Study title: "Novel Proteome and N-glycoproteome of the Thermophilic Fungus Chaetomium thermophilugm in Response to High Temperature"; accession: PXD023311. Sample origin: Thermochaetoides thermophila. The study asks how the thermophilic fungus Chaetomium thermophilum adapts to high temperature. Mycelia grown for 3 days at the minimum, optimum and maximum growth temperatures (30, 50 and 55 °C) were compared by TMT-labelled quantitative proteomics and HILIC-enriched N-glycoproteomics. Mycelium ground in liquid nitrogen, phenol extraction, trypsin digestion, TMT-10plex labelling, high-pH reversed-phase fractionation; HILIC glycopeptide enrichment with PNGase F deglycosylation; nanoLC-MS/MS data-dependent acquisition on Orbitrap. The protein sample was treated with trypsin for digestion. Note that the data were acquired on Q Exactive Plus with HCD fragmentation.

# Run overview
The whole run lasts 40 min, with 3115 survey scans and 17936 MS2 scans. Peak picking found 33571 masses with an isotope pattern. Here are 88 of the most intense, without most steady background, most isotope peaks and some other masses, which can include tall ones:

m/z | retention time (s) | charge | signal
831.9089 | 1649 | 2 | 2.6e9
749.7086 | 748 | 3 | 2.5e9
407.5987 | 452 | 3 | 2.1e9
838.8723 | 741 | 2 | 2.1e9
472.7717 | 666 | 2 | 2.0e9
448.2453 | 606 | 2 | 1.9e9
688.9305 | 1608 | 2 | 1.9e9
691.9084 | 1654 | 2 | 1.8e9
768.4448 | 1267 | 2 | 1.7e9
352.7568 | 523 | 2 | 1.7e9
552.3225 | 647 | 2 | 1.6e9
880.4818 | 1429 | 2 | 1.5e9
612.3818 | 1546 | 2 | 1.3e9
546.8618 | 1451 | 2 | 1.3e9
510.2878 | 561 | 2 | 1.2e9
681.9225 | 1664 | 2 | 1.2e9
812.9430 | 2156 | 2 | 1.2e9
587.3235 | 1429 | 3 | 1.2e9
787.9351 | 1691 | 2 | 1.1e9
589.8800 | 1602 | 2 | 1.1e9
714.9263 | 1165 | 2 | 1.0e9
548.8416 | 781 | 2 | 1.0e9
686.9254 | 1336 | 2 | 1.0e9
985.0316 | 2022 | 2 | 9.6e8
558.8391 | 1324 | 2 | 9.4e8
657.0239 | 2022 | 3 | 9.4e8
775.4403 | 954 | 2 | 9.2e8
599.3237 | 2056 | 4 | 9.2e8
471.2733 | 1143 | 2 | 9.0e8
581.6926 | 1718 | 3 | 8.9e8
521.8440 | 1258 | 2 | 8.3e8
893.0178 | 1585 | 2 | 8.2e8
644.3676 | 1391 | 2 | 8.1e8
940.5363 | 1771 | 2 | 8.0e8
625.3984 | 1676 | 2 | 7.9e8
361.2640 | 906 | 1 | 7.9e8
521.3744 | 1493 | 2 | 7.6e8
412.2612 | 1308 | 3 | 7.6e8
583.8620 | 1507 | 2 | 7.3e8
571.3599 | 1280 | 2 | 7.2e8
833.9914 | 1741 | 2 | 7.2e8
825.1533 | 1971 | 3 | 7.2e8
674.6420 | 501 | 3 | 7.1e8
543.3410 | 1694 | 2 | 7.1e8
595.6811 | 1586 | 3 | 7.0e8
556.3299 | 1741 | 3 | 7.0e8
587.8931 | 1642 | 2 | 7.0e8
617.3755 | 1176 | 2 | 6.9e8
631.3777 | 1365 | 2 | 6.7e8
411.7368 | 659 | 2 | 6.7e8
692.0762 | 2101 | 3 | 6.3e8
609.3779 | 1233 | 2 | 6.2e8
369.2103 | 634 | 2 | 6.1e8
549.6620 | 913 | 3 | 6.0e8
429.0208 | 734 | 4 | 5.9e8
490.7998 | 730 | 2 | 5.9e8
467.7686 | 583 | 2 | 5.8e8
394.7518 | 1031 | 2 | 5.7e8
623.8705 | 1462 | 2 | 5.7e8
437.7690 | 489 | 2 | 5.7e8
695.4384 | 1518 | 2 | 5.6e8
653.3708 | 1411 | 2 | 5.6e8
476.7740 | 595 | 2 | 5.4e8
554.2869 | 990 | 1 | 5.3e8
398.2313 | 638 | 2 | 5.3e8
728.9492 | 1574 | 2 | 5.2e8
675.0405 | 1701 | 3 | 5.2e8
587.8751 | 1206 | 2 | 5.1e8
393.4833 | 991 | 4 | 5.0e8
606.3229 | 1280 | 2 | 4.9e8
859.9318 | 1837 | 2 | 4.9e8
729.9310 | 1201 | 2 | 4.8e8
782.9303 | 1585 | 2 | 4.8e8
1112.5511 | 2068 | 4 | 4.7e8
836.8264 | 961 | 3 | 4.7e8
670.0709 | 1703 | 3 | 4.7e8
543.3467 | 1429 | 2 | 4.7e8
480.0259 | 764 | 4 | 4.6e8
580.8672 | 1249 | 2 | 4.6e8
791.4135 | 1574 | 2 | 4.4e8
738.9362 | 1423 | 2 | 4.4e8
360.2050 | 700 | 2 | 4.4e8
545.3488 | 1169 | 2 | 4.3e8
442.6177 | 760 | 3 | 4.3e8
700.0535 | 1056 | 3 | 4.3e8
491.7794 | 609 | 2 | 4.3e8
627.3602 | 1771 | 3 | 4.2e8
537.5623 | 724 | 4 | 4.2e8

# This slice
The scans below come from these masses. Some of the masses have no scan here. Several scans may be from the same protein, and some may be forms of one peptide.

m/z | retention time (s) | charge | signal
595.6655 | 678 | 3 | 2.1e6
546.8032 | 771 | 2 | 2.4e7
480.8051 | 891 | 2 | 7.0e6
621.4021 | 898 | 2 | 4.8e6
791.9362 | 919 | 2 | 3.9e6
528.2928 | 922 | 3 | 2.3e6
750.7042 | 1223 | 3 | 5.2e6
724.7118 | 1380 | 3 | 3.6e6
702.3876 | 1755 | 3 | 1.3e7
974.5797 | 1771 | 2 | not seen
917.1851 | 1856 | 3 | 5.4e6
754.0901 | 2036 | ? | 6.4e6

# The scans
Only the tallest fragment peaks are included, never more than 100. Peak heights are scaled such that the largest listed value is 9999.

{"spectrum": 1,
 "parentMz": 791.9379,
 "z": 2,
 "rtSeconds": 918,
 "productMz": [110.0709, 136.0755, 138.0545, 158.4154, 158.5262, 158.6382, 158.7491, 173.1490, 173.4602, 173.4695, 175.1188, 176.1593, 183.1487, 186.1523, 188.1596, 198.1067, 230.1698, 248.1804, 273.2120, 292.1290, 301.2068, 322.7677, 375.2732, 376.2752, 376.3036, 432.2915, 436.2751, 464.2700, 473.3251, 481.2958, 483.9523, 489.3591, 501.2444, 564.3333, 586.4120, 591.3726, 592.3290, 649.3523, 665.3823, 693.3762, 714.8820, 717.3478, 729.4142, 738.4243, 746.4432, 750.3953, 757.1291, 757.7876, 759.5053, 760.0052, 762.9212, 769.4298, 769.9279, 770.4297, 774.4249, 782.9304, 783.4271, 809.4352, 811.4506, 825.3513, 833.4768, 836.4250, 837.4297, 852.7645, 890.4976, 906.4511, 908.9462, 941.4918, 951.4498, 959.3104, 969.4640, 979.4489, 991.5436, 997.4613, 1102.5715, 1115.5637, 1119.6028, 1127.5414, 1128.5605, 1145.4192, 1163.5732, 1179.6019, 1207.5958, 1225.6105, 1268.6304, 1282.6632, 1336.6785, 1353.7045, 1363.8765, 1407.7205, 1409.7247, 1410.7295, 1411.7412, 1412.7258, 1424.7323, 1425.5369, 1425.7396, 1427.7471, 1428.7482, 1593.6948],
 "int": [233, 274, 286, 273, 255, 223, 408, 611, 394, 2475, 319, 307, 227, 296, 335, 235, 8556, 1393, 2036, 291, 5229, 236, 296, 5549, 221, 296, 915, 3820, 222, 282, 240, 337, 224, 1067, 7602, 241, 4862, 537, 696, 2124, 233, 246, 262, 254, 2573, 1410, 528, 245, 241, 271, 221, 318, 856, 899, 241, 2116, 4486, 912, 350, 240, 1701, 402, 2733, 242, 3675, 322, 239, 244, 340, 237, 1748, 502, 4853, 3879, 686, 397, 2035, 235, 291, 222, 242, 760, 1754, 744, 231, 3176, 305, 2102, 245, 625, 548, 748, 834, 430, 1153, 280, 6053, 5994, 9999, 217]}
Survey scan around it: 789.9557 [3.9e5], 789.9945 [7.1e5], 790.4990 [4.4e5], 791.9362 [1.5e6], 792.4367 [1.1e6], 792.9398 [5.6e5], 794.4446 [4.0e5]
Top candidate: (tmt)-AYQTGSC(cam)PLK(tmt)
How sure: 99%
Fragment ions: y1 at 376.2752; y2 at 489.3591; y3 at 586.4120; y4 at 746.4432; y5 at 833.4768; y6 at 890.4976; y7 at 991.5436; y8 at 1119.6028; y9 at 1282.6632; b1 at 301.2068; b2 at 464.2700; b3 at 592.3290; b4 at 693.3762; b5 at 750.3953; b6 at 837.4297; b7 at 997.4613; b9 at 1207.5958; y4-NH3 at 729.4142; y8-NH3 at 1102.5715; b7-H2O at 979.4489; a1 at 273.2120; a2 at 436.2751; a3 at 564.3333; a4 at 665.3823; a6 at 809.4352; a7 at 969.4640; a9 at 1179.6019; precursor-H2O^2 at 782.9304; precursor-NH3^2 at 783.4271; int YQ at 292.1290; Imm-Y at 136.0755; intact tag at 230.1698

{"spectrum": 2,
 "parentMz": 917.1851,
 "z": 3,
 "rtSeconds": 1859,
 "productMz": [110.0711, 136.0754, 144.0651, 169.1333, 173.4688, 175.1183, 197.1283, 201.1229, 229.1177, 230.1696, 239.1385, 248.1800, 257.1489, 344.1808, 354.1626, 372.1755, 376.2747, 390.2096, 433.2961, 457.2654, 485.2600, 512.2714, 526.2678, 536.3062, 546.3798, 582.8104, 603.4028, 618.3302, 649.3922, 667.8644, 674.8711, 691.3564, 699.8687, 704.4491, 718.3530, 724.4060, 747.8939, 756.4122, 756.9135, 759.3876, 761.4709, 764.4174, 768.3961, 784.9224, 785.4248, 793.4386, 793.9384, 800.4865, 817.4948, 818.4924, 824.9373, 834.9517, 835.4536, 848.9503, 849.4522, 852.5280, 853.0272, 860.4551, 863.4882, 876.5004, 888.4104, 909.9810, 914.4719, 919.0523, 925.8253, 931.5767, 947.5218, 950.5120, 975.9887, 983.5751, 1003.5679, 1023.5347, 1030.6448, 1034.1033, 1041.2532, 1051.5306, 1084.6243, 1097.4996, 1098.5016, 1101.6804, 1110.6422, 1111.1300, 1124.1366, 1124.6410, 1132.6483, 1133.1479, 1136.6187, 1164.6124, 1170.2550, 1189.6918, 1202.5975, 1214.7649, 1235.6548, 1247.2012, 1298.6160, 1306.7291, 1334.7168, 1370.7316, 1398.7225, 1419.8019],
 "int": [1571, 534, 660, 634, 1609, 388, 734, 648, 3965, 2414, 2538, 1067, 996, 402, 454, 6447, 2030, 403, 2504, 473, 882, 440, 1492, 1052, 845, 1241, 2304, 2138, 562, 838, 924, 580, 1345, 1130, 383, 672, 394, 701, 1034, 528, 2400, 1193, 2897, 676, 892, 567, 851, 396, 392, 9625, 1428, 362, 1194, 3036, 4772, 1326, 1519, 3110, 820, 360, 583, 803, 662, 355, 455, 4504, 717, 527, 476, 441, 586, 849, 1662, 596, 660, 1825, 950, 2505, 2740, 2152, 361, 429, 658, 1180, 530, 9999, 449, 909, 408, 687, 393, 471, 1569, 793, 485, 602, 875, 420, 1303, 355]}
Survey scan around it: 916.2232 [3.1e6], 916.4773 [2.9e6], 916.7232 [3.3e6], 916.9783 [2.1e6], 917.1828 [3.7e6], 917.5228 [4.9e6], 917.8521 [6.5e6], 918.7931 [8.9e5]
Top candidate: (ac)-TLDLPTTFDRPVHIAVIGGTGLGK(tmt)
How sure: 99%
Fragment ions: y1 at 376.2747; y2 at 433.2961; y3 at 546.3798; y4 at 603.4028; y5 at 704.4491; y6 at 761.4709; y7 at 818.4924; y8 at 931.5767; y9 at 1030.6448; y10 at 1101.6804; y11 at 1214.7649; y15^2 at 852.5280; y17^2 at 983.5751; y18^2 at 1034.1033; y19^2 at 1084.6243; y20^2 at 1133.1479; y21^2 at 1189.6918; y22^2 at 1247.2012; b1 at 144.0651; b2 at 257.1489; b3 at 372.1755; b4 at 485.2600; b10 at 1202.5975; b12 at 1398.7225; b12^2 at 699.8687; b13^2 at 768.3961; b14^2 at 824.9373; b15^2 at 860.4551; b16^2 at 909.9810; y7-H2O at 800.4865; y20-H2O^2 at 1124.1366; y20-NH3^2 at 1124.6410; b2-H2O at 239.1385; b3-H2O at 354.1626; b12-NH3^2 at 691.3564; b13-H2O^2 at 759.3876; a3 at 344.1808; a4 at 457.2654; a12 at 1370.7316; int PV-CO at 169.1333; int PV at 197.1283; int LD-CO at 201.1229; int LD at 229.1177; int PTTFDR at 718.3530; Imm-H at 110.0711; intact tag at 230.1696; y15^2 M+1 at 853.0272

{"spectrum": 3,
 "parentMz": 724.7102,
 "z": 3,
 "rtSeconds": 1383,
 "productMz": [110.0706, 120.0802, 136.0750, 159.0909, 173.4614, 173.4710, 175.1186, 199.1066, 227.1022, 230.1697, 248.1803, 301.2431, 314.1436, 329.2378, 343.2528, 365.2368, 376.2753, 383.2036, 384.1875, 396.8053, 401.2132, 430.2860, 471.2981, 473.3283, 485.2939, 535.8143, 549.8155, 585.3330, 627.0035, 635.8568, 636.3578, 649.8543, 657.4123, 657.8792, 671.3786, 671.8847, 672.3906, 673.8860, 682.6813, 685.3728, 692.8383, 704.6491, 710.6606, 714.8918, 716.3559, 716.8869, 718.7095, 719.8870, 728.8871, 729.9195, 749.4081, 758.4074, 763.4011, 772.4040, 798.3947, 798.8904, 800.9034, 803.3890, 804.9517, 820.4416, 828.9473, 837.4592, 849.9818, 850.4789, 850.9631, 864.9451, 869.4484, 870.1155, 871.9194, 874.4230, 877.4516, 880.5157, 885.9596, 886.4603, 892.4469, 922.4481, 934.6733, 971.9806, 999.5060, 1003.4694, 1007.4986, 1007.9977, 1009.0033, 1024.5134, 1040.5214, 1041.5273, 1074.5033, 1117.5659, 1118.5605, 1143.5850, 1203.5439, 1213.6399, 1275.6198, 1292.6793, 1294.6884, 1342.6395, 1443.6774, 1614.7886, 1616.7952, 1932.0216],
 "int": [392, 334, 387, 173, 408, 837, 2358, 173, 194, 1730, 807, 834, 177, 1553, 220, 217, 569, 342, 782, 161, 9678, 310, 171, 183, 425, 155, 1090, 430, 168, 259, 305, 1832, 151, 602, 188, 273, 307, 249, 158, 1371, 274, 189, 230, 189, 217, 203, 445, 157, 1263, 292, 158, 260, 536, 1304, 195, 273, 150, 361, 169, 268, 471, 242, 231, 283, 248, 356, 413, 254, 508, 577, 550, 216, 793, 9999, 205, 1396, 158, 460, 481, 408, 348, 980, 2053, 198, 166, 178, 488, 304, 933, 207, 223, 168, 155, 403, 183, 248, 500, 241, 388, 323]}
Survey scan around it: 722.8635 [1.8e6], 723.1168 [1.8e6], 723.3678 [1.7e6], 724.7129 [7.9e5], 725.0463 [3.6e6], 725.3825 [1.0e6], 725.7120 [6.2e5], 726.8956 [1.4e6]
Top candidate: not identified

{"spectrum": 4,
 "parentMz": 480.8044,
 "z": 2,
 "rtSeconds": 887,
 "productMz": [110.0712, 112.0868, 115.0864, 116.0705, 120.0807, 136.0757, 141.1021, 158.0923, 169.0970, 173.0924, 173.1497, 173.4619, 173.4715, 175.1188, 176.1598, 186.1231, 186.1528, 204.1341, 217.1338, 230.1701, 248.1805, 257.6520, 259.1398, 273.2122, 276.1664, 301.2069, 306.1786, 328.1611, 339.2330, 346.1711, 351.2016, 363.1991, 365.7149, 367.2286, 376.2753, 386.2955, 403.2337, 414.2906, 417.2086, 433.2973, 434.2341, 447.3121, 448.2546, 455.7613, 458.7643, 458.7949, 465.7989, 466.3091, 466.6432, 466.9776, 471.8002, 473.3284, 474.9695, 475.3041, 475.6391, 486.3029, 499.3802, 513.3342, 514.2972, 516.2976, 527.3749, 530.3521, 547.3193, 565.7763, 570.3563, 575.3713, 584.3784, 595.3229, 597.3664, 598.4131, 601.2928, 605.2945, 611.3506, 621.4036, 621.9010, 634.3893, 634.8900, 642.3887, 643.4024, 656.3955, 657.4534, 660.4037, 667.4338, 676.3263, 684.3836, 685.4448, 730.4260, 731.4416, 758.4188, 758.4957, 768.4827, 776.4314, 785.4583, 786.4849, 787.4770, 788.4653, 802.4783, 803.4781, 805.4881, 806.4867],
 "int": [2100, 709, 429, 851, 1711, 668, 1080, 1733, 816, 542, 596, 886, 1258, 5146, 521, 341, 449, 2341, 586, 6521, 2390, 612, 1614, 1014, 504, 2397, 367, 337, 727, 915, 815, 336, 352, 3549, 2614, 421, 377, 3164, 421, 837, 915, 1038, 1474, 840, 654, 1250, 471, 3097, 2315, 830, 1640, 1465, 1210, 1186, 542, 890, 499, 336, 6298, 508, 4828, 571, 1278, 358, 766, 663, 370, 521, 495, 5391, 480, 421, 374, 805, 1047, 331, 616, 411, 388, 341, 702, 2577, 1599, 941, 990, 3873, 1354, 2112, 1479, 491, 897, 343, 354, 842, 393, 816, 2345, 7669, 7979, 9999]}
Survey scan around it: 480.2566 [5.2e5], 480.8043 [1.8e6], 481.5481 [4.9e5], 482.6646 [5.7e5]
Top candidate: (tmt)-ALLASTR
How sure: 99%
Fragment ions: y1 at 175.1188; y2 at 276.1664; y3 at 363.1991; y4 at 434.2341; y5 at 547.3193; y6 at 660.4037; b1 at 301.2069; b2 at 414.2906; b3 at 527.3749; b4 at 598.4131; b5 at 685.4448; b6 at 786.4849; y1-NH3 at 158.0923; y2-NH3 at 259.1398; y3-NH3 at 346.1711; y4-NH3 at 417.2086; y6-H2O at 642.3887; b5-H2O at 667.4338; b6-H2O at 768.4827; a1 at 273.2122; a2 at 386.2955; a3 at 499.3802; a5 at 657.4534; a6 at 758.4957; precursor-H2O^2 at 471.8002; Imm-R-NH3 at 112.0868; intact tag at 230.1701

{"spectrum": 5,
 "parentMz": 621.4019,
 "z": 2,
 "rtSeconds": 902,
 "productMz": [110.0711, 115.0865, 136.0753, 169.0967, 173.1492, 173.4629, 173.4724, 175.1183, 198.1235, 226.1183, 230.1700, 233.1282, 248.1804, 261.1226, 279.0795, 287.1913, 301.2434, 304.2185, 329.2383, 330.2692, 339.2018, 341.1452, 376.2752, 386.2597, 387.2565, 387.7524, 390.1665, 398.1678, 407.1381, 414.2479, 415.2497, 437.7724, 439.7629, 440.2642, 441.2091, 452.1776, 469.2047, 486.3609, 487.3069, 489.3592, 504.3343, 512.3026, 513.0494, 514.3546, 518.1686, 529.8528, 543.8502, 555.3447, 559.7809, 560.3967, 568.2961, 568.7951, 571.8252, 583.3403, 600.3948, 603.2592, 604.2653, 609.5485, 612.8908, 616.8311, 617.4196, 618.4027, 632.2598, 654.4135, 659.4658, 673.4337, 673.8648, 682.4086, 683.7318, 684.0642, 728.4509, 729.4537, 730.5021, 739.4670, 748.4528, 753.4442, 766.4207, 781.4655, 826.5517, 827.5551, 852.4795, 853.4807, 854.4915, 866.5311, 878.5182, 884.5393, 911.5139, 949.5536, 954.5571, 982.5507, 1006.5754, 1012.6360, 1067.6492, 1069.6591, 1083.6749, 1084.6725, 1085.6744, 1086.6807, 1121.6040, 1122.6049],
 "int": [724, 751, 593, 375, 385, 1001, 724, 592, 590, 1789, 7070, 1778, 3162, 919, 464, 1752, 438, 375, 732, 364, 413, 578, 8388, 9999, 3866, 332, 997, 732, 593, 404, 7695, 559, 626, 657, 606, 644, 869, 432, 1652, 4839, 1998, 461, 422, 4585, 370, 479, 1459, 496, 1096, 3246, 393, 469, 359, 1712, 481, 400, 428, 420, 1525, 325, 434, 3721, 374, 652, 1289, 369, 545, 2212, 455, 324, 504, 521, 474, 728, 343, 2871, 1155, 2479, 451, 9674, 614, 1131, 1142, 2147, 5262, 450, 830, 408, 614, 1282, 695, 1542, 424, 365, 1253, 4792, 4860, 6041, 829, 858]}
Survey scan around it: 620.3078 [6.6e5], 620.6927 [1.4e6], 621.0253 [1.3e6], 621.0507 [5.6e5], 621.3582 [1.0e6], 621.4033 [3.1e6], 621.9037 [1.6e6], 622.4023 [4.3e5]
Top candidate: (tmt)-GQPAVAIK(tmt)
How sure: 99%
Fragment ions: y1 at 376.2752; y2 at 489.3592; y3 at 560.3967; y4 at 659.4658; y5 at 730.5021; y6 at 827.5551; b1 at 287.1913; b2 at 415.2497; b3 at 512.3026; b4 at 583.3403; b5 at 682.4086; b6 at 753.4442; b7 at 866.5311; a2 at 387.2565; a4 at 555.3447; a5 at 654.4135; precursor-NH3^2 at 612.8908; int PAVA at 339.2018; intact tag at 230.1700

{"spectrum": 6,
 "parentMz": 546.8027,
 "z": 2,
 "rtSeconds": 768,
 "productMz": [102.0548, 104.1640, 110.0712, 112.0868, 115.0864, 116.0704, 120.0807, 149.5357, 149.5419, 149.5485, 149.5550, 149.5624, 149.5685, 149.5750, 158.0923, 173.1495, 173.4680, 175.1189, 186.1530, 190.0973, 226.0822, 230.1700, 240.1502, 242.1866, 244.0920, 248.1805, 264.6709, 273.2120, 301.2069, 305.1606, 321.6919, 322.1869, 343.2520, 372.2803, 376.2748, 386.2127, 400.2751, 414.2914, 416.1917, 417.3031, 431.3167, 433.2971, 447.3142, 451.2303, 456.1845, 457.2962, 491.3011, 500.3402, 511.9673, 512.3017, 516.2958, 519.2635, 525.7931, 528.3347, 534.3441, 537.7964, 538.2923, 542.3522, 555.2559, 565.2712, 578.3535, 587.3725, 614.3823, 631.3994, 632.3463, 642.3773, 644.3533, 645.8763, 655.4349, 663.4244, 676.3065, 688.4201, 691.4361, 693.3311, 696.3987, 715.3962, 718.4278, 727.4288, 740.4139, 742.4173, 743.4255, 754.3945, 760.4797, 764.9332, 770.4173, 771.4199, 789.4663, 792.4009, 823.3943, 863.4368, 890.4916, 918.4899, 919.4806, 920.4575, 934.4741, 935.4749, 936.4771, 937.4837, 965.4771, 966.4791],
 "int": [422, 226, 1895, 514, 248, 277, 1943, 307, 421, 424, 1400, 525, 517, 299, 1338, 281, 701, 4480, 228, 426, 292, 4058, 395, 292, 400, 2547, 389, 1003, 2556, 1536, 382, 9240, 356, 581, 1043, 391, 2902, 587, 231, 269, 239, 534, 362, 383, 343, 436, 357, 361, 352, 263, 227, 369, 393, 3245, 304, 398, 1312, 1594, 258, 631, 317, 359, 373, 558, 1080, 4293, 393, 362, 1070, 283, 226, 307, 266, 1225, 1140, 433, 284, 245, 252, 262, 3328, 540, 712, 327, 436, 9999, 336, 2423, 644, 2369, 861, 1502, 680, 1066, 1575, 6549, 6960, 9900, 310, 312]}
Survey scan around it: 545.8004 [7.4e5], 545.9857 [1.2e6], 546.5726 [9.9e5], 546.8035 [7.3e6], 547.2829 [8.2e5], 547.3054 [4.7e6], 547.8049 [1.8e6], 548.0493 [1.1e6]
Top candidate: (tmt)-AVQNEFR
How sure: 99%
Fragment ions: y1 at 175.1189; y2 at 322.1869; y3 at 451.2303; y4 at 565.2712; y5 at 693.3311; y6 at 792.4009; b1 at 301.2069; b2 at 400.2751; b3 at 528.3347; b4 at 642.3773; b5 at 771.4199; b6 at 918.4899; y1-NH3 at 158.0923; y2-NH3 at 305.1606; y5-NH3 at 676.3065; b5-NH3 at 754.3945; a1 at 273.2120; a2 at 372.2803; a3 at 500.3402; a4 at 614.3823; a5 at 743.4255; a6 at 890.4916; precursor-H2O^2 at 537.7964; precursor-NH3^2 at 538.2923; int NE-H2O at 226.0822; int NE at 244.0920; Imm-E at 102.0548; Imm-R-NH3 at 112.0868; Imm-F at 120.0807; intact tag at 230.1700

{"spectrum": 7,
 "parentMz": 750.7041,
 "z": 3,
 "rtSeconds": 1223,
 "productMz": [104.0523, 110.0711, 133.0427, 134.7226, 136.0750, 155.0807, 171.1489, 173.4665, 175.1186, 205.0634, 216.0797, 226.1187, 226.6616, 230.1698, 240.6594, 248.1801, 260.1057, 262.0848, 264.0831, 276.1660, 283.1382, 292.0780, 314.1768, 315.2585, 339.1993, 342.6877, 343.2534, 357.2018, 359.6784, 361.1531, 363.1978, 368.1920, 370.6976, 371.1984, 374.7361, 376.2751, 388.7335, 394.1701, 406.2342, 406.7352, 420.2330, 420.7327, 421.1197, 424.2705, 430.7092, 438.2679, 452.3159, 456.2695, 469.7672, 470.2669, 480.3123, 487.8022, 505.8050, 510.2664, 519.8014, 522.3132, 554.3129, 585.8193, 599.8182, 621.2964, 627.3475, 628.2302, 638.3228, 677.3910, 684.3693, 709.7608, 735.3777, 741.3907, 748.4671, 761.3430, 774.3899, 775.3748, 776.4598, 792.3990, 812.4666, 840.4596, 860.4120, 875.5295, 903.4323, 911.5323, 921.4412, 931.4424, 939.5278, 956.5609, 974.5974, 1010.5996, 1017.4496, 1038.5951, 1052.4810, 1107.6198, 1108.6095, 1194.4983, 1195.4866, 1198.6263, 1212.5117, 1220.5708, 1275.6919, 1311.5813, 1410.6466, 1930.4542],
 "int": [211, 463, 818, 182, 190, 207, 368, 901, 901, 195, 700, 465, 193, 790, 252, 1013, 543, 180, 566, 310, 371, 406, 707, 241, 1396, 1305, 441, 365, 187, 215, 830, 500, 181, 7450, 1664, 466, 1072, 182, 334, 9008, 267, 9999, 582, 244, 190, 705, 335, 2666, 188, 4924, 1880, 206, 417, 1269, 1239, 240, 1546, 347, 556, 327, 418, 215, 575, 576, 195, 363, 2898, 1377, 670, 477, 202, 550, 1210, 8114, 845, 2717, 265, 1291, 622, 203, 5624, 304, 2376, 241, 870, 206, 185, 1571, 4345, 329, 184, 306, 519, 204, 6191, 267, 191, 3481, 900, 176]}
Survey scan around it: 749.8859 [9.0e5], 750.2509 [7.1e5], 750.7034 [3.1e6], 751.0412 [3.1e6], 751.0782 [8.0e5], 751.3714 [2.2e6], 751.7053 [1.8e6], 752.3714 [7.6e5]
Top candidate: (tmt)-LHM(ox)GGVVVC(cam)MEGPQFSTR
How sure: 99%
Fragment ions: y1 at 175.1186; y2 at 276.1660; y3 at 363.1978; y4 at 510.2664; y5 at 638.3228; y6 at 735.3777; y6^2 at 368.1920; y7 at 792.3990; y8 at 921.4412; y9 at 1052.4810; y10 at 1212.5117; y11 at 1311.5813; y12 at 1410.6466; b1 at 343.2534; b2 at 480.3123; b2^2 at 240.6594; b3 at 627.3475; b3^2 at 314.1768; b4 at 684.3693; b4^2 at 342.6877; b5 at 741.3907; b5^2 at 371.1984; b6 at 840.4596; b6^2 at 420.7327; b7 at 939.5278; b7^2 at 470.2669; b8 at 1038.5951; b8^2 at 519.8014; b9 at 1198.6263; b9^2 at 599.8182; y5-NH3 at 621.2964; y6-NH3^2 at 359.6784; y7-H2O at 774.3899; y7-NH3 at 775.3748; y8-H2O at 903.4323; y10-H2O at 1194.4983; y10-NH3 at 1195.4866; b5-CH4SO at 677.3910; b6-CH4SO at 776.4598; b7-CH4SO at 875.5295; b8-CH4SO at 974.5974; a1 at 315.2585; a2 at 452.3159; a6 at 812.4666; a7 at 911.5323; a8 at 1010.5996; int GP at 155.0807; int M(ox)G at 205.0634; int PQ at 226.1187; int VC(cam) at 260.1057; int M(ox)GG at 262.0848; int C(cam)M-CO at 264.0831; int GPQ at 283.1382; int C(cam)M at 292.0780; int M(ox)GGV at 361.1531; int C(cam)ME at 421.1197; Imm-M at 104.0523; Imm-H at 110.0711; Imm-C(cam) at 133.0427; intact tag at 230.1698

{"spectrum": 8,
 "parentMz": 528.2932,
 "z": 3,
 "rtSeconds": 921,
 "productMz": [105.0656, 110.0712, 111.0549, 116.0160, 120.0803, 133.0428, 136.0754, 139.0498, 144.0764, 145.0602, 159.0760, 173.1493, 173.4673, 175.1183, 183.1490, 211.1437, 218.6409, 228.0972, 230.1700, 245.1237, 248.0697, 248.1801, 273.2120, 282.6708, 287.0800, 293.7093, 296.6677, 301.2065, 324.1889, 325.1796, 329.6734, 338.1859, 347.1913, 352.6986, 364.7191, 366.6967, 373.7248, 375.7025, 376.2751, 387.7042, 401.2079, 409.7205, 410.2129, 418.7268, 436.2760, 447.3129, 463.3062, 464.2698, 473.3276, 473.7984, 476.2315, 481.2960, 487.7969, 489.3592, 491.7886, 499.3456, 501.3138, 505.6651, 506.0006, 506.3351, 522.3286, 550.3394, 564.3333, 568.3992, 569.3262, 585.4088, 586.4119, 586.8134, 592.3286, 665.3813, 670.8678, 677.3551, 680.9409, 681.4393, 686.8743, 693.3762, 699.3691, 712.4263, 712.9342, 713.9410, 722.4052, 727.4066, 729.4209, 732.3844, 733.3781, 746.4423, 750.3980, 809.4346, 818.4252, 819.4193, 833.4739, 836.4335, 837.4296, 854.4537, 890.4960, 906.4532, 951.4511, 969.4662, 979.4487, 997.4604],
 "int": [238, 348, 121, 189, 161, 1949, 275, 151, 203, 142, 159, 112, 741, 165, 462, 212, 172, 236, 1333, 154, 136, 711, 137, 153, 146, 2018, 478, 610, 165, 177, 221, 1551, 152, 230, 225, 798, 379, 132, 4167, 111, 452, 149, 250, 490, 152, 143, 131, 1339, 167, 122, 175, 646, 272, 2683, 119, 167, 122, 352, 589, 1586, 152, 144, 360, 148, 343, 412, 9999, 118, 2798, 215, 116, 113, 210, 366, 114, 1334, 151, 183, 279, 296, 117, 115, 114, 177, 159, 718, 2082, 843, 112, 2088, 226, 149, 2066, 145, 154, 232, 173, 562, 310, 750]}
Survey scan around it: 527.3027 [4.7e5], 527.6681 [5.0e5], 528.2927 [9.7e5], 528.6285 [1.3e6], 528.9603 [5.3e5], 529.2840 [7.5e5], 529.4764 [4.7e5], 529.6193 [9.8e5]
The same neutral mass as scan 1, at another charge and at about the same time. Recurring here: scan 1's b6, b7, y1, y2, y3, y4, y5 and y6.
Top candidate: (tmt)-AYQTGSC(cam)PLK(tmt)
How sure: 99%
Fragment ions: y1 at 376.2751; y2 at 489.3592; y3 at 586.4119; y3^2 at 293.7093; y4 at 746.4423; y4^2 at 373.7248; y5 at 833.4739; y6 at 890.4960; b1 at 301.2065; b2 at 464.2698; b3 at 592.3286; b4 at 693.3762; b5 at 750.3980; b6 at 837.4296; b7 at 997.4604; y3-H2O at 568.3992; y4-NH3 at 729.4209; b5-H2O at 732.3844; b5-NH3 at 733.3781; b6-H2O at 819.4193; b7-H2O at 979.4487; a1 at 273.2120; a2 at 436.2760; a3 at 564.3333; a4 at 665.3813; a5 at 722.4052; a6 at 809.4346; a7 at 969.4662; int GS at 145.0602; int TG at 159.0760; int PL-CO at 183.1490; int PL at 211.1437; int SC(cam) at 248.0697; Imm-C(cam) at 133.0428; Imm-Y at 136.0754; intact tag at 230.1700

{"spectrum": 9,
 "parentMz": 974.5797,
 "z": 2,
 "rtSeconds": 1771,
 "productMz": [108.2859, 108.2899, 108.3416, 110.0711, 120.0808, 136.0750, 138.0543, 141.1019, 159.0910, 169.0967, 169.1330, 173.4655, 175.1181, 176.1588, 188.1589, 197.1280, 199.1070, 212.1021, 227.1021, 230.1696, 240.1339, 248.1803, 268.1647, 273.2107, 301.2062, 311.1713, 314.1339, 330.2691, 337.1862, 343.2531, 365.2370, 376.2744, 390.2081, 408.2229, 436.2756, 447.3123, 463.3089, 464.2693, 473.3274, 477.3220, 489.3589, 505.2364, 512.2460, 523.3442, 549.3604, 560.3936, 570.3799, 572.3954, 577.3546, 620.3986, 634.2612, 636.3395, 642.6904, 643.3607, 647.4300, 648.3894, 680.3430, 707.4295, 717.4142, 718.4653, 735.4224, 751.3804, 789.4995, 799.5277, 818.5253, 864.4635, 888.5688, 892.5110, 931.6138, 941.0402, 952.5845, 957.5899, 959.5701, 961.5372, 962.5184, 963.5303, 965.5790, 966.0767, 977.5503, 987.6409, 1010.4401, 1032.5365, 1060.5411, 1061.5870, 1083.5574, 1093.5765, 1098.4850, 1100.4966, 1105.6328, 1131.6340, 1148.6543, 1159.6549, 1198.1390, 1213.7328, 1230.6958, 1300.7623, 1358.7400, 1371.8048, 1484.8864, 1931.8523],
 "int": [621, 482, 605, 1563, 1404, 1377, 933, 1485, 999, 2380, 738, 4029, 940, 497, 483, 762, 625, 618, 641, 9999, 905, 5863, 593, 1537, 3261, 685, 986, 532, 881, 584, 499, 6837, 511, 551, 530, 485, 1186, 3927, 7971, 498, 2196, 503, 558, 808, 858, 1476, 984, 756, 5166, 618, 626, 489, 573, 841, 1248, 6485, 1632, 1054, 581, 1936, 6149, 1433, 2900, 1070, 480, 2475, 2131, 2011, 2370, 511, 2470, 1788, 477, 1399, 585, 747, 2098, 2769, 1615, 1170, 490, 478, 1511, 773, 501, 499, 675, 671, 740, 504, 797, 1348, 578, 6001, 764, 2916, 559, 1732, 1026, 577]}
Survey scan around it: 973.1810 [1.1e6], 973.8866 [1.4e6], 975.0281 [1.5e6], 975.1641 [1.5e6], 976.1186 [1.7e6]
Top candidate: (tmt)-AYLASPEVVAASALK(tmt)
How sure: 99%
Fragment ions: y1 at 376.2744; y2 at 489.3589; y3 at 560.3936; y4 at 647.4300; y5 at 718.4653; y6 at 789.4995; y7 at 888.5688; y8 at 987.6409; y10 at 1213.7328; y11 at 1300.7623; y12 at 1371.8048; y13 at 1484.8864; b1 at 301.2062; b2 at 464.2693; b3 at 577.3546; b4 at 648.3894; b5 at 735.4224; b9 at 1159.6549; b10 at 1230.6958; b5-H2O at 717.4142; a1 at 273.2107; a2 at 436.2756; a3 at 549.3604; a4 at 620.3986; a5 at 707.4295; precursor-H2O^2 at 965.5790; int PE-CO at 199.1070; int PE at 227.1021; int SPE at 314.1339; Imm-Y at 136.0750; intact tag at 230.1696; precursor-H2O^2 M+1 at 966.0767

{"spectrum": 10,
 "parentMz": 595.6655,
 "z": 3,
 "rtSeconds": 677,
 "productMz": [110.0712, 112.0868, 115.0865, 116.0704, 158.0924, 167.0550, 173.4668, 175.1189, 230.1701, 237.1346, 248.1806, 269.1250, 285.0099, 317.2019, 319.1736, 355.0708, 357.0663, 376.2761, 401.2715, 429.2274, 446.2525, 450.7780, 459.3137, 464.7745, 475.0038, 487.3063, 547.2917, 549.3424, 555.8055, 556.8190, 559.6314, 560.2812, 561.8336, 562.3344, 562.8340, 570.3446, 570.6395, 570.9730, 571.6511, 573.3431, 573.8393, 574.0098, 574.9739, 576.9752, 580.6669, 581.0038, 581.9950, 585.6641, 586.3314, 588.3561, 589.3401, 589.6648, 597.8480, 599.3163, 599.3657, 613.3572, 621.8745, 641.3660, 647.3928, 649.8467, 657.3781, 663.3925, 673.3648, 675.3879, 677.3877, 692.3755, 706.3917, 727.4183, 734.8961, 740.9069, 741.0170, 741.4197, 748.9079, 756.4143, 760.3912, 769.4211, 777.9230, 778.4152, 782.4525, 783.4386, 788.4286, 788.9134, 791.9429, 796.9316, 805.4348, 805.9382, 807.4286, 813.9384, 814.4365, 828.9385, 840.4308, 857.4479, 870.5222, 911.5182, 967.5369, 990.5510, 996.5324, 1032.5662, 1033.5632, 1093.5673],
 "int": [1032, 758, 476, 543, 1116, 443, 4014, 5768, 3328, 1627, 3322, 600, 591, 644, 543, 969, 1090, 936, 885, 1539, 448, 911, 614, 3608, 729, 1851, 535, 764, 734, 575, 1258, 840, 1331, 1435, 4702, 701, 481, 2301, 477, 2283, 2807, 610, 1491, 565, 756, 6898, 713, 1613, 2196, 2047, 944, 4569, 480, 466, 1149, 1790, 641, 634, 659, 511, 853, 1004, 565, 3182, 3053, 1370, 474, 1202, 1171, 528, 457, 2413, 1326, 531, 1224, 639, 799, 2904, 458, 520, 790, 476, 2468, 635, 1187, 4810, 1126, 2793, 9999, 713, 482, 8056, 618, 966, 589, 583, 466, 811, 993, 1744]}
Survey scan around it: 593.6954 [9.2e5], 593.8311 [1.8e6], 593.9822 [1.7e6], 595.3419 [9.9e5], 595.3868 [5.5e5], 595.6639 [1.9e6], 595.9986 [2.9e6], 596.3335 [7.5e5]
Top candidate: (tmt)-SGITSPRPSLQQER
How sure: 99%
Fragment ions: y1 at 175.1189; y4 at 560.2812; y5 at 673.3648; y6 at 760.3912; y7 at 857.4479; y7^2 at 429.2274; y9^2 at 555.8055; y10^2 at 599.3163; y11^2 at 649.8467; y12^2 at 706.3917; y13^2 at 734.8961; b1 at 317.2019; b3 at 487.3063; b4 at 588.3561; b5 at 675.3879; b7^2 at 464.7745; b9^2 at 556.8190; b10^2 at 613.3572; b11^2 at 677.3877; b12^2 at 741.4197; b13^2 at 805.9382; y1-NH3 at 158.0924; y7-NH3 at 840.4308; y8-NH3 at 996.5324; y9-NH3 at 1093.5673; y9-NH3^2 at 547.2917; b4-H2O at 570.3446; b5-H2O at 657.3781; b7-NH3 at 911.5182; b13-H2O^2 at 796.9316; a3 at 459.3137; a5 at 647.3928; precursor-H2O^3 at 589.6648; Imm-R-NH3 at 112.0868; intact tag at 230.1701

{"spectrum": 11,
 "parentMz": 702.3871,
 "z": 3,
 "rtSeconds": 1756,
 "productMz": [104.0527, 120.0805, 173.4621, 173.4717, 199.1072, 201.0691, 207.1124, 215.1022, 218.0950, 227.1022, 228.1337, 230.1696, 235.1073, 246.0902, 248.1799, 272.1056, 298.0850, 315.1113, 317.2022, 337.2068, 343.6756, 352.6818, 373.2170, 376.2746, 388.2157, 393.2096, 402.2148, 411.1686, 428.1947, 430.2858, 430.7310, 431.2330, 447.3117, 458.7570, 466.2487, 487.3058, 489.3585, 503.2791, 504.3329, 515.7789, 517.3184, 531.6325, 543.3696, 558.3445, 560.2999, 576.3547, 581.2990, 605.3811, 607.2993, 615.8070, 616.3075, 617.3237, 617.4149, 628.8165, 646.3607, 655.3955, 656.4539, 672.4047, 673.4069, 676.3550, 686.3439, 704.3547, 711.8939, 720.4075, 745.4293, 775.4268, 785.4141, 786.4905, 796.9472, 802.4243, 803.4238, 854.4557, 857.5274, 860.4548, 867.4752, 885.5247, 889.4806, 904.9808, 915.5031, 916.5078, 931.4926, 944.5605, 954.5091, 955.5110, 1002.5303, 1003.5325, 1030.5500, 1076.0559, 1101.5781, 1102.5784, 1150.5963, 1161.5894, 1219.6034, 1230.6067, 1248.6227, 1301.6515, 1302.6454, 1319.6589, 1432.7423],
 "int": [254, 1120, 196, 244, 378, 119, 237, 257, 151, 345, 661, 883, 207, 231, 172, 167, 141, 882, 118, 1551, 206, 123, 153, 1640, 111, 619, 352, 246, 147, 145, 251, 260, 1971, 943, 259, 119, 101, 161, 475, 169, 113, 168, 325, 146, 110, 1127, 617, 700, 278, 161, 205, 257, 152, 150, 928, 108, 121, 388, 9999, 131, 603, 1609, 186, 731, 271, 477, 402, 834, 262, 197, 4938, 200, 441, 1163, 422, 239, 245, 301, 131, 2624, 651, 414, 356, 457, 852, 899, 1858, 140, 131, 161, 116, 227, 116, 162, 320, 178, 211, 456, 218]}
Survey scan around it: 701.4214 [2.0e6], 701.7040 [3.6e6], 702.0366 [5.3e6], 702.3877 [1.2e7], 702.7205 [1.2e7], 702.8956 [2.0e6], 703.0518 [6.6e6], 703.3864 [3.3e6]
Top candidate: (tmt)-SWGGSVINMSALPEAK(tmt)
How sure: 99%
Fragment ions: y1 at 376.2746; y2 at 447.3117; y3 at 576.3547; y4 at 673.4069; y4^2 at 337.2068; y5 at 786.4905; y6 at 857.5274; y7 at 944.5605; b1 at 317.2022; b2 at 503.2791; b3 at 560.2999; b4 at 617.3237; b5 at 704.3547; b6 at 803.4238; b7 at 916.5078; b8 at 1030.5500; b9 at 1161.5894; b10 at 1248.6227; b11 at 1319.6589; b12 at 1432.7423; y2-NH3 at 430.2858; y3-H2O at 558.3445; y4-H2O at 655.3955; b5-H2O at 686.3439; b6-H2O at 785.4141; b10-H2O at 1230.6067; b11-H2O at 1301.6515; a6 at 775.4268; int PE-CO at 199.1072; int NM-CO at 218.0950; int PE at 227.1022; int IN at 228.1337; int NM at 246.0902; Imm-M at 104.0527; intact tag at 230.1696; b11-H2O M+1 at 1302.6454
Likely co-fragmented peptide: (tmt)-VSTEVDAAFSFDTQK(tmt)/3 at m/z 701.70, with y2 at 504.3329; b3 at 517.3184; y3 at 605.3811; b4 at 646.3607; y4 at 720.4075; b5 at 745.4293; b6 at 860.4548; y5 at 867.4752; b7 at 931.4926; y6 at 954.5091; b8 at 1002.5303; y7 at 1101.5781

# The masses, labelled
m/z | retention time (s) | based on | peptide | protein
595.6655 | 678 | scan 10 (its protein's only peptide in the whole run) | (tmt)-SGITSPRPSLQQER | Uncharacterized protein (G0S9Q0) (rests on one peptide)
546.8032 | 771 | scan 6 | (tmt)-AVQNEFR | CTHT_0029840
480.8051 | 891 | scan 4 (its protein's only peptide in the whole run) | (tmt)-ALLASTR | Sec39 domain-containing protein (G0SG47) (rests on one peptide)
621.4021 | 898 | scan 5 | (tmt)-GQPAVAIK(tmt) | CTHT_0029840
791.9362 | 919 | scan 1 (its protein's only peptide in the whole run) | (tmt)-AYQTGSC(cam)PLK(tmt) | mRNA 3'-end-processing protein (G0SD77) (rests on one peptide)
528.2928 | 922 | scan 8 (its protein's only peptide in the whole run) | (tmt)-AYQTGSC(cam)PLK(tmt) | mRNA 3'-end-processing protein (G0SD77) (rests on one peptide)
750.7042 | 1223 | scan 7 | (tmt)-LHM(ox)GGVVVC(cam)MEGPQFSTR | S-methyl-5'-thioadenosine phosphorylase (G0S904)
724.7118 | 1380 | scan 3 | unassigned | -
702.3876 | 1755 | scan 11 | (tmt)-SWGGSVINMSALPEAK(tmt) | S-methyl-5'-thioadenosine phosphorylase (G0S904)
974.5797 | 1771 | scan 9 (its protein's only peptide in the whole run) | (tmt)-AYLASPEVVAASALK(tmt) | Homoaconitase, mitochondrial (G0SHD0) (rests on one peptide)
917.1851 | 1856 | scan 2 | (ac)-TLDLPTTFDRPVHIAVIGGTGLGK(tmt) | S-methyl-5'-thioadenosine phosphorylase (G0S904)
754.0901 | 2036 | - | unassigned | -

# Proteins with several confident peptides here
- Scans 2, 7 and 11: 3 peptides of S-methyl-5'-thioadenosine phosphorylase (CTHT_0044080, G0S904, Chaetomium thermophilum). These scans cover residues 2-25, 165-182 and 190-205 of its 308 residues.
- Scans 5 and 6: 2 peptides of Eukaryotic translation initiation factor 5B (CTHT_0029840, G0S8G9, Chaetomium thermophilum). These scans cover residues 674-680 and 1051-1058 of its 1116 residues.